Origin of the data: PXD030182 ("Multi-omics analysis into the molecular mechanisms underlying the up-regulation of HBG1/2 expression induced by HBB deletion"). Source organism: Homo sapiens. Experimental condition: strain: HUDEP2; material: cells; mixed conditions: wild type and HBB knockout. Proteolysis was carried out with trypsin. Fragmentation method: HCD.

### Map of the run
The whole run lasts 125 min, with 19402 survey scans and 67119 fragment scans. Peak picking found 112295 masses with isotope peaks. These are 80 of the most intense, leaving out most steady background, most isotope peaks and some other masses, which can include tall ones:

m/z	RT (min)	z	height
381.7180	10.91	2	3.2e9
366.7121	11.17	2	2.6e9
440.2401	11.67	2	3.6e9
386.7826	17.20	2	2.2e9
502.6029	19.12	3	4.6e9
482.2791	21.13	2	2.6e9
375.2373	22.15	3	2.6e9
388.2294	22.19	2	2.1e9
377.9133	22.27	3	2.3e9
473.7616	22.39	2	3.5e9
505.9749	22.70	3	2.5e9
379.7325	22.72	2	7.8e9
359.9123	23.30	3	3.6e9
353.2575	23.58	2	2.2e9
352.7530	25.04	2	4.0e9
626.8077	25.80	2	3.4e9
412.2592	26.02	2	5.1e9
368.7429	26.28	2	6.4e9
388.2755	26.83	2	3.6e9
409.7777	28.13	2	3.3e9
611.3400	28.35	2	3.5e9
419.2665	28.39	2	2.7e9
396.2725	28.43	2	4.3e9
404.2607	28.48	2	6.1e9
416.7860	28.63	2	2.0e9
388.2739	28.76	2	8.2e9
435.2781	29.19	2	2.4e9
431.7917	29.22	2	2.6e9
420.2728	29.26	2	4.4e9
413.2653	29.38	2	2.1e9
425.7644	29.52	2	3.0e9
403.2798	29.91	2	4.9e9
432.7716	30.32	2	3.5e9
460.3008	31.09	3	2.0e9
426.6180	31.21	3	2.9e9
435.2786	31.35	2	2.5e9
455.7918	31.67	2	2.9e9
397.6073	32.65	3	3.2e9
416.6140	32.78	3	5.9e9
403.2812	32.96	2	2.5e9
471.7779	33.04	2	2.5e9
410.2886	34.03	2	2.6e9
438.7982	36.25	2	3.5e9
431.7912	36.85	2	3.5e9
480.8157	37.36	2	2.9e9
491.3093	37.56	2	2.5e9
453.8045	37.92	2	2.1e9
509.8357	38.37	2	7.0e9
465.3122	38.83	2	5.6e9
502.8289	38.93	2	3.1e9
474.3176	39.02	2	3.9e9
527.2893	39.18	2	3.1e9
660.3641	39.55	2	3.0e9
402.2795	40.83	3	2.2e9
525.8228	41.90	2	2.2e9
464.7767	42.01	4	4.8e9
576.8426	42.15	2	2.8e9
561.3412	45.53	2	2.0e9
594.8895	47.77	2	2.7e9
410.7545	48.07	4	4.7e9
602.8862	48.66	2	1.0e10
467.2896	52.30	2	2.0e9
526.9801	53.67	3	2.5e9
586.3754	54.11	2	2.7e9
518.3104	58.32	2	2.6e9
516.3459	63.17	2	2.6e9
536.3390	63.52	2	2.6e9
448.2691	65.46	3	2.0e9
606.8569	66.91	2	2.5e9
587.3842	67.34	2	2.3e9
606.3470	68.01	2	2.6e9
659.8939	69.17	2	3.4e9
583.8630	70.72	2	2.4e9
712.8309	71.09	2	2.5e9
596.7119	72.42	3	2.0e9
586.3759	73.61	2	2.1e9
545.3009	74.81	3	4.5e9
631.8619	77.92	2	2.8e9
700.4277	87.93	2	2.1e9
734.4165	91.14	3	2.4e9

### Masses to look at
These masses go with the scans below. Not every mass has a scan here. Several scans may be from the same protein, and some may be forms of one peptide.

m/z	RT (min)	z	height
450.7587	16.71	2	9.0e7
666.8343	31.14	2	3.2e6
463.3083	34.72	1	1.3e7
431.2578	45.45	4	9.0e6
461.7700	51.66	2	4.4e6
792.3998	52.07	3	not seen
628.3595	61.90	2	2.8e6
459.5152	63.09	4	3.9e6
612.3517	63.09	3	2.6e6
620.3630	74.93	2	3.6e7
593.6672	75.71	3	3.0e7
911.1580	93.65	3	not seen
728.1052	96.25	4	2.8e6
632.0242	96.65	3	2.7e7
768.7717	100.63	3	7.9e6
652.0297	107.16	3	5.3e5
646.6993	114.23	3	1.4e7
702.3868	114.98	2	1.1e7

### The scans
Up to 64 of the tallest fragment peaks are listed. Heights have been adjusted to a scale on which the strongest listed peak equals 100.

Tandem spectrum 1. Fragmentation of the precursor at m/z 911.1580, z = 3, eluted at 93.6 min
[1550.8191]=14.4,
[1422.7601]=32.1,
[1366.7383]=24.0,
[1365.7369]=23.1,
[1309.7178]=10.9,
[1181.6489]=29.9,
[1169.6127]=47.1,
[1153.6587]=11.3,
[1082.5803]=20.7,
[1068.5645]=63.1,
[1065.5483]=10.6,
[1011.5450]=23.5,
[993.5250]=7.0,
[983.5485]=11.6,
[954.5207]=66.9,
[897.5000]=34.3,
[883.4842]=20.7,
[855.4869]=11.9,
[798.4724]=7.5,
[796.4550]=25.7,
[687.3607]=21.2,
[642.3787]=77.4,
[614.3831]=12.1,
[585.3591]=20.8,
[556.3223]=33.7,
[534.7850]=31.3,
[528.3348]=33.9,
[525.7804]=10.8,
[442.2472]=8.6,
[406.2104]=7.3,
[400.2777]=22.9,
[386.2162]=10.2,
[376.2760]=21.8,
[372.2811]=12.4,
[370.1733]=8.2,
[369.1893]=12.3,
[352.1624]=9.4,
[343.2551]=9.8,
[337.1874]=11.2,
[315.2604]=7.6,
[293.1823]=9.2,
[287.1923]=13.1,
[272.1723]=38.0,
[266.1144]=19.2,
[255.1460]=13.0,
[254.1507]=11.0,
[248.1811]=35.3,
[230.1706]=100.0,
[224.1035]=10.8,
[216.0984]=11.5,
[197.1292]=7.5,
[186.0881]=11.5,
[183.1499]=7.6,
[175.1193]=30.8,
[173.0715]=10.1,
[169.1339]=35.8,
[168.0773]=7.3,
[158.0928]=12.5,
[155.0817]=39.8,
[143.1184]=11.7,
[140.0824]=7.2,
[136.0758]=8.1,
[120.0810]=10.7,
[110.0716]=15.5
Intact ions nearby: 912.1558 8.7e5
Ranked matches:
- [TMT6plex]-GIQGGPGSQGIQGPVSQGPLMGLNPR - very high
Marked peaks:
155.0817  int(GP)
158.0928  y1-NH3
169.1339  int(PV-CO)
175.1193  y1
186.0881  int(QG)
197.1292  int(PV)
216.0984  int(SQ)
230.1706  tag ion
254.1507  int(GPV)
255.1460  y2-NH3
272.1723  y2
287.1923  b1
369.1893  y3-NH3
370.1733  int(PGSQ)
372.2811  a2
386.2162  y3
400.2777  b2
528.3348  b3
556.3223  y5
585.3591  b4
614.3831  a5
642.3787  b5
687.3607  y6
796.4550  b7
855.4869  a8
883.4842  b8
897.5000  y8
954.5207  y9
983.5485  a9
993.5250  b9-H2O
1011.5450  b9
1065.5483  y10-NH3
1068.5645  b10
1082.5803  y10
1153.6587  a11
1169.6127  y11
1181.6489  b11
1309.7178  b12
1365.7369  y13
1366.7383  b13
1422.7601  y14
1550.8191  y15

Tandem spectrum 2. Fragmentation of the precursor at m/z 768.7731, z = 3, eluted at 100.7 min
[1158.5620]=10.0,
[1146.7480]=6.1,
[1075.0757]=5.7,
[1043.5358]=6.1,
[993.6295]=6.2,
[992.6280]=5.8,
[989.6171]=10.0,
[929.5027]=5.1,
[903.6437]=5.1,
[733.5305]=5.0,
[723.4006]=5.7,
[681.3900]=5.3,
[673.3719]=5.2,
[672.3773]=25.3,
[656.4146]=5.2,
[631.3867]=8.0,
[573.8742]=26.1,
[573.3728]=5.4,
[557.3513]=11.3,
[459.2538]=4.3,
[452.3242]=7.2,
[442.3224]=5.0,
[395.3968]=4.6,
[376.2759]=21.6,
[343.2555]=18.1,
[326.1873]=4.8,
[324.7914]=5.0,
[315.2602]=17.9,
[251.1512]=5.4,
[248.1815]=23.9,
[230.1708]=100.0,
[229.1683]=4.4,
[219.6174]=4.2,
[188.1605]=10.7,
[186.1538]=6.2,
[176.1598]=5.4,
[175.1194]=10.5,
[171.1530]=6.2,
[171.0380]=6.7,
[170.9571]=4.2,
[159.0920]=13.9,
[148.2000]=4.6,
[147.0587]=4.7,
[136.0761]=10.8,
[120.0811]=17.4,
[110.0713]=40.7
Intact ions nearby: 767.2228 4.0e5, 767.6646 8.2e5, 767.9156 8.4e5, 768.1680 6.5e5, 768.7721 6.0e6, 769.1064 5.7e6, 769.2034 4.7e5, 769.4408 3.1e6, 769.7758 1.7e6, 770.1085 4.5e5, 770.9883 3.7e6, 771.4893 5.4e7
Ranked matches:
- [TMT6plex]-IVDDWANDGWGLK[TMT6plex]K[TMT6plex] - very high
Marked peaks:
159.0920  Imm-W
230.1708  tag ion
315.2602  a1
343.2555  b1
376.2759  y1
442.3224  b2
452.3242  y4²⁺
557.3513  b3
573.8742  y6²⁺
631.3867  y7²⁺
672.3773  b4
733.5305  y2
903.6437  y4
929.5027  b6
1043.5358  b7
1146.7480  y6
1158.5620  b8

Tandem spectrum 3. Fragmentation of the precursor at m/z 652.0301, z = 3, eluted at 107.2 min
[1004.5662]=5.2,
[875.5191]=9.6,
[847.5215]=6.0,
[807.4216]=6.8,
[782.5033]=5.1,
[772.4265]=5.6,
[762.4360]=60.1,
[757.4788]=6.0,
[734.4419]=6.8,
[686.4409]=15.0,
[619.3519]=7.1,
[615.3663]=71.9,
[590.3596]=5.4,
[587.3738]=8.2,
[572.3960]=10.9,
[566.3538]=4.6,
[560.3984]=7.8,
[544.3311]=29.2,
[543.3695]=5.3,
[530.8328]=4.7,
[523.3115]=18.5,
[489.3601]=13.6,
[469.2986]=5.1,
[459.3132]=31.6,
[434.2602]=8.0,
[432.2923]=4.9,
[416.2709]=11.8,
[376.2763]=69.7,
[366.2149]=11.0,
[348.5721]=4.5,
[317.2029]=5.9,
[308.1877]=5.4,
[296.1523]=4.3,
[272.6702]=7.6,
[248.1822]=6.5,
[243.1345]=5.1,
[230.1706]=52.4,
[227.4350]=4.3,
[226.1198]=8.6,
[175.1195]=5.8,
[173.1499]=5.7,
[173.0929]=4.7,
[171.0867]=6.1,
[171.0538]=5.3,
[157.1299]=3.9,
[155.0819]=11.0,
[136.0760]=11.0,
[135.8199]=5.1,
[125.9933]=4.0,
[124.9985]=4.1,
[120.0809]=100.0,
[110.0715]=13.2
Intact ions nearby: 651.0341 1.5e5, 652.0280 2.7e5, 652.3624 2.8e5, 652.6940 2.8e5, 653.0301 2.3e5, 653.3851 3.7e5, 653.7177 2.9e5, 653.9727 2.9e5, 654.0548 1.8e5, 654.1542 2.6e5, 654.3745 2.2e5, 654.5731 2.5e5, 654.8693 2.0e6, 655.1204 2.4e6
Ranked matches:
- [TMT6plex]-SVQAFLEEANLM[Oxidation]K[TMT6plex] - very high
Marked peaks:
120.0809  Imm-F
230.1706  tag ion
243.1345  int(LE)
317.2029  b1
376.2763  y1
416.2709  b2
459.3132  y2-CH4SO
523.3115  y2
544.3311  b3
572.3960  y3-CH4SO
587.3738  a4
615.3663  b4
686.4409  y4-CH4SO
734.4419  a5
757.4788  y5-CH4SO
762.4360  b5
847.5215  a6
875.5191  b6
1004.5662  b7

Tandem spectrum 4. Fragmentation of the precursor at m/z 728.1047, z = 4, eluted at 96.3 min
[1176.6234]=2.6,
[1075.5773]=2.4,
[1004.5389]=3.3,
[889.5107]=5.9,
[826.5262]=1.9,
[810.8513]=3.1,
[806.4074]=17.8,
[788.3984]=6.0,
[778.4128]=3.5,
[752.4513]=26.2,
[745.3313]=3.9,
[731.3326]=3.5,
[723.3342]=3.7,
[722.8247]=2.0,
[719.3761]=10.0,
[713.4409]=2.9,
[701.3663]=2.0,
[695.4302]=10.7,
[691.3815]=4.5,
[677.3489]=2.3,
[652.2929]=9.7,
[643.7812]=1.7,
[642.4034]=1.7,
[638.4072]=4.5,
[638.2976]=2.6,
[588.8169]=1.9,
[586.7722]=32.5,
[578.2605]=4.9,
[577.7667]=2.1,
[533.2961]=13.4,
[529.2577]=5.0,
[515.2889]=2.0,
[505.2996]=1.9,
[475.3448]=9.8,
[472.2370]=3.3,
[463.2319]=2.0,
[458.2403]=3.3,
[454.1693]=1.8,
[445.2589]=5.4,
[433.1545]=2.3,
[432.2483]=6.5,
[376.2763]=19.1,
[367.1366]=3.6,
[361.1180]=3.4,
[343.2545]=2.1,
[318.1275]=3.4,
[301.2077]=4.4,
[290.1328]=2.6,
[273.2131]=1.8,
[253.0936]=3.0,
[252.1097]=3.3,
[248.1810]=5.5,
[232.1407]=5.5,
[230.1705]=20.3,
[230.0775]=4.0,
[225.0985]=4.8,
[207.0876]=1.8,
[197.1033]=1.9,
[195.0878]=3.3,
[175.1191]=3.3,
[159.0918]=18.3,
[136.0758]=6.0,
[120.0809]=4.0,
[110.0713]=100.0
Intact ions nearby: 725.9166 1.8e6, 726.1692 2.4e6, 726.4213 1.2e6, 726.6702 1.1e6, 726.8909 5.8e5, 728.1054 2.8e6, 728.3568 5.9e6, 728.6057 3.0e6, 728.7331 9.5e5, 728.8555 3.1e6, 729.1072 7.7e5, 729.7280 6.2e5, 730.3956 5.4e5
Ranked matches:
- [TMT6plex]-AMTWSHNDMWMLTADHGGYVK[TMT6plex] - very high
Marked peaks:
110.0713  Imm-H
136.0758  Imm-Y
159.0918  Imm-W
195.0878  int(HG)
197.1033  int(SH-CO)
207.0876  int(SH-H2O)
225.0985  int(SH)
230.0775  int(ND)
230.1705  tag ion
252.1097  int(HN)
253.0936  int(DH)
273.2131  a1
290.1328  int(MW-CO)
301.2077  b1
318.1275  int(MW)
361.1180  int(NDM)
367.1366  int(HND)
376.2763  y1
432.2483  b2
433.1545  int(DMW)
445.2589  y6²⁺
454.1693  int(SHND)
463.2319  b6-H2O²⁺
472.2370  b6²⁺
475.3448  y2
505.2996  a3
515.2889  b3-H2O
529.2577  b7²⁺
533.2961  b3
577.7667  b8-H2O²⁺
578.2605  b8-NH3²⁺
586.7722  b8²⁺
588.8169  y9²⁺
638.4072  y3
643.7812  b9-NH3²⁺
652.2929  b9²⁺
691.3815  a4
695.4302  y4
701.3663  b4-H2O
719.3761  b4
745.3313  b10²⁺
752.4513  y5
778.4128  a5
788.3984  b5-H2O
806.4074  b5
810.8513  b11²⁺
889.5107  y6
1004.5389  y7
1075.5773  y8
1176.6234  y9

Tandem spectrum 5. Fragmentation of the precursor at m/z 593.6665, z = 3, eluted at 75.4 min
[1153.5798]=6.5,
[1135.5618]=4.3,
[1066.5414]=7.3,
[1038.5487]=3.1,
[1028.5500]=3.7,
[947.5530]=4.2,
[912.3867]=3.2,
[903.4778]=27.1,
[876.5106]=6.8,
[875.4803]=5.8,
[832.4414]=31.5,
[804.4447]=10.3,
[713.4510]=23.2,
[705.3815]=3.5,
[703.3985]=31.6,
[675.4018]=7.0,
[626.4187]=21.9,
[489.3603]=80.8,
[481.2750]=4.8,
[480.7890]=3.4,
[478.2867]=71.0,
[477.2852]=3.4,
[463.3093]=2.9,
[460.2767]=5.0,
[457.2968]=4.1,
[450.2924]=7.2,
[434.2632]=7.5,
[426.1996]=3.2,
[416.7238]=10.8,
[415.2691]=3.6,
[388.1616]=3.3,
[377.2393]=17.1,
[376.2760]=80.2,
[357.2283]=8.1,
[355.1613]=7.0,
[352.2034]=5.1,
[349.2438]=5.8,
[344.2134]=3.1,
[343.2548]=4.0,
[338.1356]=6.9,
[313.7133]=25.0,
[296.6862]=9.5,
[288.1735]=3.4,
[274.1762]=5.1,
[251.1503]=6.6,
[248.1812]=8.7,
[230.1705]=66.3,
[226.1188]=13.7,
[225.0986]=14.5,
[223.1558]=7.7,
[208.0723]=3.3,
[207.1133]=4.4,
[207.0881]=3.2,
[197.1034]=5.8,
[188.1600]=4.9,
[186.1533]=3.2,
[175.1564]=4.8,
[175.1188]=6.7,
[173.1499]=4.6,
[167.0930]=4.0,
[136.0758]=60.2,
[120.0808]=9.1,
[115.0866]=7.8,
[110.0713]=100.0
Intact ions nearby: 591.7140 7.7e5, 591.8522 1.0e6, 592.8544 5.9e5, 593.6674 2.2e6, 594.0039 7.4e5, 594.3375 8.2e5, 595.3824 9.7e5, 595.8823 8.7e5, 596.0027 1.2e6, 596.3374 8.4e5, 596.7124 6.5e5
Ranked matches:
- [TMT6plex]-FTPQEAYSHLK[TMT6plex] - very high
Marked peaks:
110.0713  Imm-H
120.0808  Imm-F
136.0758  Imm-Y
197.1034  int(SH-CO)
207.0881  int(SH-H2O)
223.1558  int(HL-CO)
225.0986  int(SH)
226.1188  int(PQ)
230.1705  tag ion
251.1503  int(HL)
313.7133  y3²⁺
349.2438  a1
355.1613  int(PQE)
357.2283  y4²⁺
376.2760  y1
377.2393  b1
388.1616  int(YSH)
426.1996  int(PQEA)
450.2924  a2
460.2767  b2-H2O
478.2867  b2
489.3603  y2
626.4187  y3
675.4018  a4
703.3985  b4
713.4510  y4
804.4447  a5
832.4414  b5
875.4803  a6
876.5106  y5
903.4778  b6
947.5530  y6
1038.5487  a7
1066.5414  b7
1135.5618  b8-H2O
1153.5798  b8

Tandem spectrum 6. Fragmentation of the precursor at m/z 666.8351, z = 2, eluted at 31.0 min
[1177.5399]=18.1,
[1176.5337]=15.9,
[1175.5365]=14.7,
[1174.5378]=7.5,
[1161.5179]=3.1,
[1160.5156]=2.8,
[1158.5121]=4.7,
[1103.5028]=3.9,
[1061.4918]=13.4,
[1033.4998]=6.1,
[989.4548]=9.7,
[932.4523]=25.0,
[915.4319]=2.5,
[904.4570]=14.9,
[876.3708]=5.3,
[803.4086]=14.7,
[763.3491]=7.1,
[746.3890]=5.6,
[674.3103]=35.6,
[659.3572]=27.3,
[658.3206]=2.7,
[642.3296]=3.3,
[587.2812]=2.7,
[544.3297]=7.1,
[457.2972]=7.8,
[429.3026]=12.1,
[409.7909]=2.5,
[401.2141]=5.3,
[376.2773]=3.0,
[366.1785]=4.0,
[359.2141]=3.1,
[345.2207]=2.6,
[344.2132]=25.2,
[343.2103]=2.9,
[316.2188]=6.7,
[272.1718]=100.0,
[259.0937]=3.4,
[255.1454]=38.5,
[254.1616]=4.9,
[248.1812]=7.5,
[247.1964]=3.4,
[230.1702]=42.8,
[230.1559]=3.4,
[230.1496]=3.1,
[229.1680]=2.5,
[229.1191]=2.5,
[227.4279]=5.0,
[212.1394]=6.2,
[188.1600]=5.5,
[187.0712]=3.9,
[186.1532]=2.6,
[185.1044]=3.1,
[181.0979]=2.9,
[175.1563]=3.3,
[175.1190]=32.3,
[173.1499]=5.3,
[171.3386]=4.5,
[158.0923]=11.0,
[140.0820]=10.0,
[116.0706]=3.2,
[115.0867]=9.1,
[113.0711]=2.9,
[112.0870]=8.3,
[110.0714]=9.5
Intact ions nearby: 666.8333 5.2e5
Ranked matches:
- [TMT6plex]-NLSDSGEEPR - very high
Marked peaks:
112.0870  Imm-R-NH3
158.0923  y1-NH3
175.1190  y1
187.0712  int(GE)
230.1702  tag ion
254.1616  y2-H2O
255.1454  y2-NH3
259.0937  int(EE)
272.1718  y2
316.2188  a1
344.2132  b1
401.2141  y3
429.3026  a2
457.2972  b2
544.3297  b3
587.2812  y5
642.3296  b4-NH3
658.3206  p-NH3²⁺
659.3572  b4
674.3103  y6
746.3890  b5
803.4086  b6
876.3708  y8
904.4570  a7
915.4319  b7-NH3
932.4523  b7
989.4548  y9
1033.4998  a8
1061.4918  b8

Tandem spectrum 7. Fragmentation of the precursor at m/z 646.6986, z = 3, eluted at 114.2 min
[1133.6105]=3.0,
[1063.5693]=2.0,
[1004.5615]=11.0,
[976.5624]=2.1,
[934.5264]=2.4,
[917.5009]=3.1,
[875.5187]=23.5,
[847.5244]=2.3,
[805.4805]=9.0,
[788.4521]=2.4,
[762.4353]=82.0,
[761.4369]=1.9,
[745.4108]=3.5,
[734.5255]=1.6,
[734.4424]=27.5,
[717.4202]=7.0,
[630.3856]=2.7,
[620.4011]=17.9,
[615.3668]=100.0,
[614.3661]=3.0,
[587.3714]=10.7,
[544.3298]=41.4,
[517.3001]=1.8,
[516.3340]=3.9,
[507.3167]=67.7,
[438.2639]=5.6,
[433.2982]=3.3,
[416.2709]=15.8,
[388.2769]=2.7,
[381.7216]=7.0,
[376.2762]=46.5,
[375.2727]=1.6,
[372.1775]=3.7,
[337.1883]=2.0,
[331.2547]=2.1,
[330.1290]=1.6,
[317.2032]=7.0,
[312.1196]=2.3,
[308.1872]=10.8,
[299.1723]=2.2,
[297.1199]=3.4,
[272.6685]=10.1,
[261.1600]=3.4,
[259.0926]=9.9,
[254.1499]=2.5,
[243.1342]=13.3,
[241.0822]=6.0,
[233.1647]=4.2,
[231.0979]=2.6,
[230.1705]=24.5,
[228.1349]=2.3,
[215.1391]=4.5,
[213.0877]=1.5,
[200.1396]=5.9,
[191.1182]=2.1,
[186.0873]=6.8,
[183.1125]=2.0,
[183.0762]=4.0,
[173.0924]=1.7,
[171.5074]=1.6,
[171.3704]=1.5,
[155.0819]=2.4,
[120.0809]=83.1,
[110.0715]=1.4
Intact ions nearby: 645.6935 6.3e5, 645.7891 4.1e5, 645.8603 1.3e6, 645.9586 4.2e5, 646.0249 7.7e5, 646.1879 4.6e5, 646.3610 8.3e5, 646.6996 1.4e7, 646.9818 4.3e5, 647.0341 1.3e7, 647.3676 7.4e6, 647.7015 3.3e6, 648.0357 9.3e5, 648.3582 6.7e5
Against scan 3, the neutral mass is about 15.99 Da lighter. The peaks in common include that scan's b1, b2, b3, b4, b5, b6, b7 and y1. Moved by the same mass: that scan's y2 to 507.3167.
Ranked matches:
- [TMT6plex]-SVQAFLEEANLMK[TMT6plex] - very high
Marked peaks:
120.0809  Imm-F
186.0873  int(AN)
200.1396  int(VQ-CO)
215.1391  int(LE-CO)
228.1349  int(VQ)
230.1705  tag ion
231.0979  int(EE-CO)
233.1647  int(FL-CO)
241.0822  int(EE-H2O)
243.1342  int(LE)
259.0926  int(EE)
261.1600  int(FL)
299.1723  int(VQA)
312.1196  int(EEA-H2O)
317.2032  b1
330.1290  int(EEA)
372.1775  int(LEE)
376.2762  y1
388.2769  a2
416.2709  b2
507.3167  y2
516.3340  a3
544.3298  b3
587.3714  a4
615.3668  b4
620.4011  y3
717.4202  y4-NH3
734.4424  y4
745.4108  b5-NH3
762.4353  b5
788.4521  y5-NH3
805.4805  y5
847.5244  a6
875.5187  b6
917.5009  y6-NH3
934.5264  y6
976.5624  a7
1004.5615  b7
1063.5693  y7
1133.6105  b8

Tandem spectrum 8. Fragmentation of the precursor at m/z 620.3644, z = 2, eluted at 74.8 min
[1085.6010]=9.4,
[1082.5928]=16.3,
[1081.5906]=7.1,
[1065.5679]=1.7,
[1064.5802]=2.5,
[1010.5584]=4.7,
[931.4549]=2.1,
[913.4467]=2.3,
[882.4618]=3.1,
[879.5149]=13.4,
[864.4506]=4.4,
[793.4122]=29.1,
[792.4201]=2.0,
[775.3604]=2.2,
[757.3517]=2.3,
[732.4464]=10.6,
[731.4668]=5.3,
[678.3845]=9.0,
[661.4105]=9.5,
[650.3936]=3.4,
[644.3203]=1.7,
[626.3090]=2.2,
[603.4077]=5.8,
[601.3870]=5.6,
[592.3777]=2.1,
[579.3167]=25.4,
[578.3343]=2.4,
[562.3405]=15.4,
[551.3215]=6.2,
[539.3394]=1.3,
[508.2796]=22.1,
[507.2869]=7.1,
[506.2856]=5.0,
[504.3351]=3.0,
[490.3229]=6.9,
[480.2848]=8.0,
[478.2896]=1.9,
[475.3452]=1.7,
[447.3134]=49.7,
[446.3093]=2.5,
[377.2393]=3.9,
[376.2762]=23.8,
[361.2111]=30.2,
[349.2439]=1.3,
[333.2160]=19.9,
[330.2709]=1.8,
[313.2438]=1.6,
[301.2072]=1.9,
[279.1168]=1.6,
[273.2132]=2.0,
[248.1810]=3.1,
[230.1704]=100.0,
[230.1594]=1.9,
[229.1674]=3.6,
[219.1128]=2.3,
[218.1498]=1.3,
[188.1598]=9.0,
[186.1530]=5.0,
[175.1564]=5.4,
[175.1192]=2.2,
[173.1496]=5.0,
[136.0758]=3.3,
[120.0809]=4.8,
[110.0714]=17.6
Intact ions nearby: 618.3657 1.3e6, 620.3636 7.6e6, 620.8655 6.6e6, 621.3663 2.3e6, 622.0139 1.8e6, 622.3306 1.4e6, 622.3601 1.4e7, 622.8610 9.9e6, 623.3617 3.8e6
Ranked matches:
- [TMT6plex]-MFAVDAK[TMT6plex] - very high
Marked peaks:
120.0809  Imm-F
219.1128  int(FA)
230.1704  tag ion
333.2160  a1
361.2111  b1
376.2762  y1
447.3134  y2
480.2848  a2
508.2796  b2
551.3215  a3
562.3405  y3
579.3167  b3
650.3936  a4
661.4105  y4
678.3845  b4
732.4464  y5
793.4122  b5
864.4506  b6
879.5149  y6

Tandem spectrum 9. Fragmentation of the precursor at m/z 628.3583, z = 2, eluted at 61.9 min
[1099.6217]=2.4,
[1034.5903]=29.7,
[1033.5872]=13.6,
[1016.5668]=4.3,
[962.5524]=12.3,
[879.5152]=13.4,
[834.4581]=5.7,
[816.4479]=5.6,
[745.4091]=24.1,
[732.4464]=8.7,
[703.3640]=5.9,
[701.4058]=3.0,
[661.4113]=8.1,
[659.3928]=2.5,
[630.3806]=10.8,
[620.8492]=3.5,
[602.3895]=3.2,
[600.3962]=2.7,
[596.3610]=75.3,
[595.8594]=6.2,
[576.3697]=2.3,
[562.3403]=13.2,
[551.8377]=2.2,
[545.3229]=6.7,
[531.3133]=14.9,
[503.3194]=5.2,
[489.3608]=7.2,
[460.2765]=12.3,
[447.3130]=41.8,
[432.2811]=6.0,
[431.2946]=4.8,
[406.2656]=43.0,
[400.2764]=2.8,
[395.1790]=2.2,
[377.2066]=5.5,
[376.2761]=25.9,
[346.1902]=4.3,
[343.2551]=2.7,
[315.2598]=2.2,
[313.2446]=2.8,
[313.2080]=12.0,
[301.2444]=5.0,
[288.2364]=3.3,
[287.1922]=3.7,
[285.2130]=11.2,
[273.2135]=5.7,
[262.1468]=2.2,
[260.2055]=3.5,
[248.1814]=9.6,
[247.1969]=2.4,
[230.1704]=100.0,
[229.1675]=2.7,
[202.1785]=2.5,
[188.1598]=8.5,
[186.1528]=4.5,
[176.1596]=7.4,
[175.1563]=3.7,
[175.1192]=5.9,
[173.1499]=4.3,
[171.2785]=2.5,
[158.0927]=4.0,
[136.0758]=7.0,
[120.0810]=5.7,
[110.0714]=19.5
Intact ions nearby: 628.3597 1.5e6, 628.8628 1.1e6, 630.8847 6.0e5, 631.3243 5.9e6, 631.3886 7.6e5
Relative to scan 8, the neutral mass is about 15.99 Da heavier. The peaks in common include that scan's y1, y2, y3, y4, y5 and y6. Moved by the same mass: that scan's b1 to 377.2066.
Ranked matches:
- [TMT6plex]-M[Oxidation]FAVDAK[TMT6plex] - very high
Marked peaks:
120.0810  Imm-F
230.1704  tag ion
376.2761  y1
377.2066  b1
447.3130  y2
460.2765  b2-CH4SO
531.3133  b3-CH4SO
562.3403  y3
596.3610  p-CH4SO²⁺
630.3806  b4-CH4SO
661.4113  y4
732.4464  y5
745.4091  b5-CH4SO
816.4479  b6-CH4SO
879.5152  y6

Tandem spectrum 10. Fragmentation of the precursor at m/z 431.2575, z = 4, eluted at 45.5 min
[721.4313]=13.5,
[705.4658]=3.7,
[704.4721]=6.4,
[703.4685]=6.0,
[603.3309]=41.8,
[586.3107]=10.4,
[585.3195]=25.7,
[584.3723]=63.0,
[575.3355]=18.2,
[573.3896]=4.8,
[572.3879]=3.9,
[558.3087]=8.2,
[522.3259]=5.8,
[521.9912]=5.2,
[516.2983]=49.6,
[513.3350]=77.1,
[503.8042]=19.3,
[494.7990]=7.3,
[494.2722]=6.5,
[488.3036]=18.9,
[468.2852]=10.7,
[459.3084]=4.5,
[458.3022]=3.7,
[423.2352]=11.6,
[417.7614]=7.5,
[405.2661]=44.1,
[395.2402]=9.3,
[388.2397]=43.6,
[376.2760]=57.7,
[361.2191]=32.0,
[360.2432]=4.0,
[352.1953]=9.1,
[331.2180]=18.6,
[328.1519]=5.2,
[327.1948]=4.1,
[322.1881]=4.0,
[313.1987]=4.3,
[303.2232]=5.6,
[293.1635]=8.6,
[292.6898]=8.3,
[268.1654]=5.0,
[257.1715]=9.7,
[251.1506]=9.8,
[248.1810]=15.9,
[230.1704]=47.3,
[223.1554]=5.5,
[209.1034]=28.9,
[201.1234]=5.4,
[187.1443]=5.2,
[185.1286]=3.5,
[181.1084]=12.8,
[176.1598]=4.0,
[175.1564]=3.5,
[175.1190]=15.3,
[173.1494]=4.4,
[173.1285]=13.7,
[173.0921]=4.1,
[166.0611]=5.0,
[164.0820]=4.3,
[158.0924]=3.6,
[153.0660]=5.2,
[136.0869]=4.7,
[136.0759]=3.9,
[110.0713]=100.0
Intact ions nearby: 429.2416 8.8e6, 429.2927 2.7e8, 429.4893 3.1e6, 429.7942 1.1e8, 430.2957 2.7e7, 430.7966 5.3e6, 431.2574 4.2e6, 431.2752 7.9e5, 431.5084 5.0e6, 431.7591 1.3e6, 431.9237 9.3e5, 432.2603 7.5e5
Ranked matches:
- [TMT6plex]-TGQSLATLHAHK[TMT6plex] - very high
Marked peaks:
110.0713  Imm-H
173.0921  int(AT)
173.1285  int(SL-CO)
181.1084  int(HA-CO)
185.1286  int(LA)
201.1234  int(SL)
209.1034  int(HA)
223.1554  int(LH-CO)
230.1704  tag ion
251.1506  int(LH)
257.1715  y2²⁺
292.6898  y3²⁺
303.2232  a1
322.1881  int(LHA)
331.2180  b1
352.1953  int(TLH)
360.2432  a2
361.2191  y4²⁺
376.2760  y1
388.2397  b2
417.7614  y5²⁺
423.2352  int(ATLH)
468.2852  y6²⁺
488.3036  a3
494.7990  y7-H2O²⁺
503.8042  y7²⁺
513.3350  y2
516.2983  b3
575.3355  a4
584.3723  y3
585.3195  b4-H2O
603.3309  b4
721.4313  y4

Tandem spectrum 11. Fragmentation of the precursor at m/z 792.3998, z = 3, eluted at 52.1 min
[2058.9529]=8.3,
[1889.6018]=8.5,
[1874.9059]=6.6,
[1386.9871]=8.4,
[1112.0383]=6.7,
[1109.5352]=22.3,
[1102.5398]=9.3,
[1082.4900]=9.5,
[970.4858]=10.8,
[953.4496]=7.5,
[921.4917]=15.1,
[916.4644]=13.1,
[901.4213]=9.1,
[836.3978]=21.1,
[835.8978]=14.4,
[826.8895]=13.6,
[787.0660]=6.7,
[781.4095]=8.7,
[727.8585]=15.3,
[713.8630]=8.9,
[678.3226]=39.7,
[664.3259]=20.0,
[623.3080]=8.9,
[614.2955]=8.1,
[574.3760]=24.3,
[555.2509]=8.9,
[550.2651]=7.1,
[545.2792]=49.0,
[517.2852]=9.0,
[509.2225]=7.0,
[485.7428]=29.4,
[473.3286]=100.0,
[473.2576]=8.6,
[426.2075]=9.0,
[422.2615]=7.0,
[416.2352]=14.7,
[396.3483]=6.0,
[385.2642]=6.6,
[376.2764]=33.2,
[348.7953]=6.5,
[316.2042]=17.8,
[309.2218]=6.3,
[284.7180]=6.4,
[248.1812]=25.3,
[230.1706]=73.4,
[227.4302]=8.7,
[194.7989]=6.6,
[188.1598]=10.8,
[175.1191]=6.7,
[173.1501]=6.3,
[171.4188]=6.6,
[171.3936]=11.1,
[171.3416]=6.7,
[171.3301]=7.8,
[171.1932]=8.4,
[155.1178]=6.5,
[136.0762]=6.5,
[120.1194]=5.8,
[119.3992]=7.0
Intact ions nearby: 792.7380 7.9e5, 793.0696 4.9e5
Ranked matches:
- [TMT6plex]-GEEPRGDEQQVESMTPK[TMT6plex] - very high
Marked peaks:
230.1706  tag ion
376.2764  y1
416.2352  b2
426.2075  int(PRGD)
473.3286  y2
485.7428  b7²⁺
517.2852  a3
545.2792  b3
550.2651  b8²⁺
555.2509  int(PRGDE)
574.3760  y3
614.2955  b9²⁺
678.3226  b10²⁺
727.8585  b11²⁺
781.4095  b5-NH3
826.8895  b13-H2O²⁺
835.8978  b13²⁺
836.3978  b13²⁺+i
901.4213  b14²⁺
921.4917  y6
953.4496  b7-NH3
970.4858  b7
1082.4900  b8-NH3

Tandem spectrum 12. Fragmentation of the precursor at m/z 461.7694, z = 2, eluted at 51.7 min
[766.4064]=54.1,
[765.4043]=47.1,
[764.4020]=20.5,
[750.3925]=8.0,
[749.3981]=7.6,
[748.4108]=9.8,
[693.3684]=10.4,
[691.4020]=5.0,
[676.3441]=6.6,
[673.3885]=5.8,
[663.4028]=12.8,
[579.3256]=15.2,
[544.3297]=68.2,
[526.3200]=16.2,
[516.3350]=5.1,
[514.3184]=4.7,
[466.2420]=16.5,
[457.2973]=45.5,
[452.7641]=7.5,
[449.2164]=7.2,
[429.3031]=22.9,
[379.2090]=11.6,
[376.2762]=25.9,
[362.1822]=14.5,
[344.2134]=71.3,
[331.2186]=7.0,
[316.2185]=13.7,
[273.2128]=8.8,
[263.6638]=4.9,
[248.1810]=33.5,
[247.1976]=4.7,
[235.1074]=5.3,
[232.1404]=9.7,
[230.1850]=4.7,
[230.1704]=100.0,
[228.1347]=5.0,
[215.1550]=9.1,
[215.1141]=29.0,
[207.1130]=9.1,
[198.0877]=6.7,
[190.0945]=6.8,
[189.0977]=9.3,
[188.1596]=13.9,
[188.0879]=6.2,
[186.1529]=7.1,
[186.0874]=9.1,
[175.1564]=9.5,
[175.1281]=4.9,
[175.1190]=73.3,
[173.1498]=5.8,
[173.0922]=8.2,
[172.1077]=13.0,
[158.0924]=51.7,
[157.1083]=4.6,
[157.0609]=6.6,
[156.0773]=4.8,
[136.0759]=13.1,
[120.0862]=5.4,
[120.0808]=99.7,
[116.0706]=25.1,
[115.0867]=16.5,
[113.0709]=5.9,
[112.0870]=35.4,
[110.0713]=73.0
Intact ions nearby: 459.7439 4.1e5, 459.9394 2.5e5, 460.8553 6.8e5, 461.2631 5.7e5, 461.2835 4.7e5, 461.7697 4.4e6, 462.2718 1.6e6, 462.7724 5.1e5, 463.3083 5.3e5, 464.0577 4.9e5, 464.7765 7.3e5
Ranked matches:
- [TMT6plex]-GGISFGR - very high
Marked peaks:
112.0870  Imm-R-NH3
120.0808  Imm-F
157.1083  y1-H2O
158.0924  y1-NH3
175.1190  y1
207.1130  int(SF-CO)
215.1141  y2-NH3
230.1704  tag ion
232.1404  y2
235.1074  int(SF)
316.2185  a2
344.2134  b2
362.1822  y3-NH3
379.2090  y3
429.3031  a3
449.2164  y4-NH3
452.7641  p-H2O²⁺
457.2973  b3
466.2420  y4
516.3350  a4
526.3200  b4-H2O
544.3297  b4
579.3256  y5
663.4028  a5
673.3885  b5-H2O
691.4020  b5

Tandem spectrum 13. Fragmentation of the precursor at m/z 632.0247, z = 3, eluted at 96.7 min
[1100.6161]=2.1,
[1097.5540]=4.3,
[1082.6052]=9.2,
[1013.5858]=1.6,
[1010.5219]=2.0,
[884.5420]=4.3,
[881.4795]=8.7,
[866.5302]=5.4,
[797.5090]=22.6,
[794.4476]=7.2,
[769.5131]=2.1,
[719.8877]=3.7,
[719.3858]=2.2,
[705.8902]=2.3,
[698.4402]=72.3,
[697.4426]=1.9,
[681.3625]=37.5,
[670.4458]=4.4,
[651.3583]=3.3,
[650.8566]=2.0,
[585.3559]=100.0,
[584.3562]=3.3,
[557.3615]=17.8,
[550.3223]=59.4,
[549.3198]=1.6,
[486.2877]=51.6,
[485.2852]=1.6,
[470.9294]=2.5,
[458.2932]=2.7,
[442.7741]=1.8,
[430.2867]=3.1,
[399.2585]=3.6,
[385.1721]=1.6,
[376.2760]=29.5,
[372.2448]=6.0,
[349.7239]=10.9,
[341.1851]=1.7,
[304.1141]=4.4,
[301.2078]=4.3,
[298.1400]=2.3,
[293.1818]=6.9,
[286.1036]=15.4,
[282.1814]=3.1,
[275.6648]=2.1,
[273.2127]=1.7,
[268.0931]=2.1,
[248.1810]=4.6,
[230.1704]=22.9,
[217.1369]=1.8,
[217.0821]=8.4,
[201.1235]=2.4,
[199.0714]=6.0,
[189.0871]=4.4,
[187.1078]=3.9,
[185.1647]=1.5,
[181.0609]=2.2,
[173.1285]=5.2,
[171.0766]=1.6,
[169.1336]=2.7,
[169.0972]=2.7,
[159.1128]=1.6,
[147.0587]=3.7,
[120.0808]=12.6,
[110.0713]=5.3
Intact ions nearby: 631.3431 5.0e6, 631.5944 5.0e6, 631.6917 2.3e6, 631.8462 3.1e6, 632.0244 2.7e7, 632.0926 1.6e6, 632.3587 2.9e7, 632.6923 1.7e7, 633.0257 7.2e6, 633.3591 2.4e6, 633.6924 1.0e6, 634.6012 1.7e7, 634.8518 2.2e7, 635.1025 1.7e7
Ranked matches:
- [+229.1629]-AANVLVSESLMC[+71.0371]K[+229.1629] - high
Marked peaks:
159.1128  int(VS-CO)
169.0972  int(VS-H2O)
173.1285  int(SL-CO)
187.1078  int(VS)
189.0871  int(SE-CO)
199.0714  int(SE-H2O)
201.1235  int(SL)
217.0821  int(SE)
230.1704  tag ion
273.2127  a1
275.6648  y2²⁺
286.1036  int(SES-H2O)
301.2078  b1
304.1141  int(SES)
341.1851  y3²⁺
372.2448  b2
376.2760  y1
399.2585  int(VLVS)
458.2932  a3
486.2877  b3
550.3223  y2
557.3615  a4
585.3559  b4
670.4458  a5
681.3625  y3
698.4402  b5
769.5131  a6
794.4476  y4
797.5090  b6
866.5302  b7-H2O
881.4795  y5
884.5420  b7
1010.5219  y6
1013.5858  b8
1082.6052  b9-H2O
1097.5540  y7
1100.6161  b9

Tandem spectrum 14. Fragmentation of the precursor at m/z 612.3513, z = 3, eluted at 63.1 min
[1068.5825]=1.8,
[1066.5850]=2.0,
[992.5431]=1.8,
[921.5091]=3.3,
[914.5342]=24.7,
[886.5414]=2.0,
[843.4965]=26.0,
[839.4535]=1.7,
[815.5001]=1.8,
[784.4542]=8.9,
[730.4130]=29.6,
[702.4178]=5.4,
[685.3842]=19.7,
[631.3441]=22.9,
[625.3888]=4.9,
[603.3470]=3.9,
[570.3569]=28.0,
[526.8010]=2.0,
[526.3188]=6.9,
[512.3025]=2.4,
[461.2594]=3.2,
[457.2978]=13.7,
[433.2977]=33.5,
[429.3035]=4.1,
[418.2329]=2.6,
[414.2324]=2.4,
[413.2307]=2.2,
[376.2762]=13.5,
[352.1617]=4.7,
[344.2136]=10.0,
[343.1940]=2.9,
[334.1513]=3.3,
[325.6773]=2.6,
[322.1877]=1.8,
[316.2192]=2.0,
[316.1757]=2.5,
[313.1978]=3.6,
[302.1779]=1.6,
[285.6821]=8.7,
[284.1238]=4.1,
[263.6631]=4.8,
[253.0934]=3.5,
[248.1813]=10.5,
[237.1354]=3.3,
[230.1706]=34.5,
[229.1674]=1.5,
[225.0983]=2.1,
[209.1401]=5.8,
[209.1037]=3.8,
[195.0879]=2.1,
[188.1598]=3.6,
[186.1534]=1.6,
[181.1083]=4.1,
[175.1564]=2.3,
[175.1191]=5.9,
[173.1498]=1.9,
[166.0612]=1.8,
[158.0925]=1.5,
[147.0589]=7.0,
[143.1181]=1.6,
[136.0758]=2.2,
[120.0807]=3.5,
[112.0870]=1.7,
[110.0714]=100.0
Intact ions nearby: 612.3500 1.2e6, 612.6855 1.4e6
Ranked matches:
- [+229.1629]-NIC[+71.0371]VLAHVDHGK[+229.1629] - high
Marked peaks:
110.0714  Imm-H
181.1083  int(AH-CO)
195.0879  int(HG)
209.1037  int(AH)
209.1401  int(HV-CO)
225.0983  int(DH-CO)
230.1706  tag ion
237.1354  int(HV)
253.0934  int(DH)
285.6821  y3²⁺
316.2192  a1
322.1877  int(LAH)
343.1940  y4²⁺
344.2136  b1
352.1617  int(HVD)
376.2762  y1
429.3035  a2
433.2977  y2
457.2978  b2
461.2594  y6²⁺
570.3569  y3
603.3470  a3
631.3441  b3
685.3842  y4
702.4178  a4
730.4130  b4
784.4542  y5
815.5001  a5
843.4965  b5
886.5414  a6
914.5342  b6
921.5091  y6
992.5431  y7

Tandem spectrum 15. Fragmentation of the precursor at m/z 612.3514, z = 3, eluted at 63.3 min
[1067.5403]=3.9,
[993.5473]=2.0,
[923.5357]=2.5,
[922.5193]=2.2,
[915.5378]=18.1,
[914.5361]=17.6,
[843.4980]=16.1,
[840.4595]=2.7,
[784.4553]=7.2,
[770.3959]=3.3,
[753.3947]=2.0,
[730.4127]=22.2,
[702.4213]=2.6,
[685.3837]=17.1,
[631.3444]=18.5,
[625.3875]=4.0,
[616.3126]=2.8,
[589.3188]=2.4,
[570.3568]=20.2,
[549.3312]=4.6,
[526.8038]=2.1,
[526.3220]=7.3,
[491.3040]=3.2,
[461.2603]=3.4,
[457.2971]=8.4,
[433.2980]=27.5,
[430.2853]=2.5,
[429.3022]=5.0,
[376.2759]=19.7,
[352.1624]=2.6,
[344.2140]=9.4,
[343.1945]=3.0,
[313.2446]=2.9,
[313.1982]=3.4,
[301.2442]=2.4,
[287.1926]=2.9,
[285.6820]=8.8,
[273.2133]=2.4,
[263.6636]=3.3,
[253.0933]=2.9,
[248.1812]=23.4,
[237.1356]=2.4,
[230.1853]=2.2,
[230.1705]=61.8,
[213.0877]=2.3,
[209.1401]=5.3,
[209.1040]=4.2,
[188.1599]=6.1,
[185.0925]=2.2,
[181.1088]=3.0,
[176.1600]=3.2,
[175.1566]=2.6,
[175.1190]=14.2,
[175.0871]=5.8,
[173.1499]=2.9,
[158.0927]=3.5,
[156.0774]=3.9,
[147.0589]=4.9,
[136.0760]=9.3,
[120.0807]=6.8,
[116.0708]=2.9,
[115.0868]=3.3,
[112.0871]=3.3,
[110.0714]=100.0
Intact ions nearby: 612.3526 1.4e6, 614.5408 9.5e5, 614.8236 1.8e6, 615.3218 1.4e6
Same precursor as scan 14 and at about the same time. Shared peaks include that scan's y1, y2, y3, y3²⁺, y4, y4²⁺, y5 and y6²⁺.
Ranked matches:
- [+229.1629]-NIC[+71.0371]VLAHVDHGK[+229.1629] - high
Marked peaks:
110.0714  Imm-H
181.1088  int(AH-CO)
209.1040  int(AH)
209.1401  int(HV-CO)
230.1705  tag ion
237.1356  int(HV)
253.0933  int(DH)
285.6820  y3²⁺
343.1945  y4²⁺
344.2140  b1
352.1624  int(HVD)
376.2759  y1
429.3022  a2
433.2980  y2
457.2971  b2
461.2603  y6²⁺
570.3568  y3
631.3444  b3
685.3837  y4
702.4213  a4
730.4127  b4
784.4553  y5
843.4980  b5
914.5361  b6
915.5378  b6+i

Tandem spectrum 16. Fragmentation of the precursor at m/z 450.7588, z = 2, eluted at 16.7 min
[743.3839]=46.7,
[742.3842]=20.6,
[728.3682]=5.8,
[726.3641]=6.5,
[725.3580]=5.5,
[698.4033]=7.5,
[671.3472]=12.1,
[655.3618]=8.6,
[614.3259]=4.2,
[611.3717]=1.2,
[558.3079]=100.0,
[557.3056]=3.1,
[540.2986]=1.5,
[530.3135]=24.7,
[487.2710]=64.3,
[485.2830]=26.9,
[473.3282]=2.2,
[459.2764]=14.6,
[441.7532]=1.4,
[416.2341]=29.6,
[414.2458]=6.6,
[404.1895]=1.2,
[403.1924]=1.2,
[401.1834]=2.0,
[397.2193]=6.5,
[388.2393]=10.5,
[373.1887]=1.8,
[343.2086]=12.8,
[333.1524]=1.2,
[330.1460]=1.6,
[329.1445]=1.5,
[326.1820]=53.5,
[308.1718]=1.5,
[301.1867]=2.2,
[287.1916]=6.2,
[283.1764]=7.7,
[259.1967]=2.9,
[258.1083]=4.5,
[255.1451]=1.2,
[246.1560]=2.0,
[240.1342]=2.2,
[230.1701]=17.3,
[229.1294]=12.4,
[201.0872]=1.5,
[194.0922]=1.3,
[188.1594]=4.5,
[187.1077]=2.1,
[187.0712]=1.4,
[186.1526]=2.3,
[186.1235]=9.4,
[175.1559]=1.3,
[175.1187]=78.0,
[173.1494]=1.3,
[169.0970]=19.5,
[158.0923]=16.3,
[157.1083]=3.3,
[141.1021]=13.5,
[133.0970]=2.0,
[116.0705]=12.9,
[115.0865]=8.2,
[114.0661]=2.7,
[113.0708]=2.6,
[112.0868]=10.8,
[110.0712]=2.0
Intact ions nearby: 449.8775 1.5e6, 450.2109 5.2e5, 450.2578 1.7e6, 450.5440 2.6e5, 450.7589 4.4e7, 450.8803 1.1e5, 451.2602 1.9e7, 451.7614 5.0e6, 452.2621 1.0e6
Ranked matches:
- [TMT6plex]-GEAAPAR - very high
Marked peaks:
112.0868  Imm-R-NH3
141.1021  int(AP-CO)
157.1083  y1-H2O
158.0923  y1-NH3
169.0970  int(AP)
175.1187  y1
201.0872  int(EA)
229.1294  y2-NH3
230.1701  tag ion
240.1342  int(AAP)
246.1560  y2
259.1967  a1
287.1916  b1
326.1820  y3-NH3
343.2086  y3
388.2393  a2
397.2193  y4-NH3
414.2458  y4
416.2341  b2
441.7532  p-H2O²⁺
459.2764  a3
485.2830  y5
487.2710  b3
530.3135  a4
540.2986  b4-H2O
558.3079  b4
614.3259  y6
655.3618  b5

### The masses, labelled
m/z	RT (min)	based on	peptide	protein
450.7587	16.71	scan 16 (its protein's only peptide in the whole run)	[TMT6plex]-GEAAPAR	FAM83F (rests on one peptide)
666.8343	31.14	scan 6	[TMT6plex]-NLSDSGEEPR	RANBP3
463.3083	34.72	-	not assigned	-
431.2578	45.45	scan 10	[TMT6plex]-TGQSLATLHAHK[TMT6plex]	WDR33
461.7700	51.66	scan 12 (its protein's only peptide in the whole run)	[TMT6plex]-GGISFGR	ASTN2 (rests on one peptide)
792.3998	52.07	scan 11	[TMT6plex]-GEEPRGDEQQVESMTPK[TMT6plex]	EFL1
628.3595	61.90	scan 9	[TMT6plex]-M[Oxidation]FAVDAK[TMT6plex]	EFL1
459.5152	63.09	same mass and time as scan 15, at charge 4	[+229.1629]-NIC[+71.0371]VLAHVDHGK[+229.1629]	EFL1
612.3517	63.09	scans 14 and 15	[+229.1629]-NIC[+71.0371]VLAHVDHGK[+229.1629]	EFL1
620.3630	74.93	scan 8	[TMT6plex]-MFAVDAK[TMT6plex]	EFL1
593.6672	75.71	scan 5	[TMT6plex]-FTPQEAYSHLK[TMT6plex]	EFL1
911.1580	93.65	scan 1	[TMT6plex]-GIQGGPGSQGIQGPVSQGPLMGLNPR	WDR33
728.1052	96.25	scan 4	[TMT6plex]-AMTWSHNDMWMLTADHGGYVK[TMT6plex]	WDR33
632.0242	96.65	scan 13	[+229.1629]-AANVLVSESLMC[+71.0371]K[+229.1629]	LYN
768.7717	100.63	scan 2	[TMT6plex]-IVDDWANDGWGLK[TMT6plex]K[TMT6plex]	CANX
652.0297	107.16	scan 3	[TMT6plex]-SVQAFLEEANLM[Oxidation]K[TMT6plex]	LYN
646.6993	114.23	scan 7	[TMT6plex]-SVQAFLEEANLMK[TMT6plex]	LYN
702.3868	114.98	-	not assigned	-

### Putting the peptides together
- Scans 1, 4 and 10: 3 peptides of pre-mRNA 3' end processing protein WDR33 (WDR33, Q9C0J8). These scans cover residues 166-186, 277-288 and 757-782 of its 1336 residues.
- Scans 3, 7 and 13: 2 peptides of Tyrosine-protein kinase Lyn (LYN, P07948). These scans cover residues 283-295 and 370-382 of its 512 residues.
- Scans 5, 8, 9, 11, 14 and 15: 4 peptides of Elongation factor-like GTPase 1 (EFL1, Q7Z2Z2). These scans cover residues 21-32, 157-167, 417-423 and 477-493 of its 1120 residues.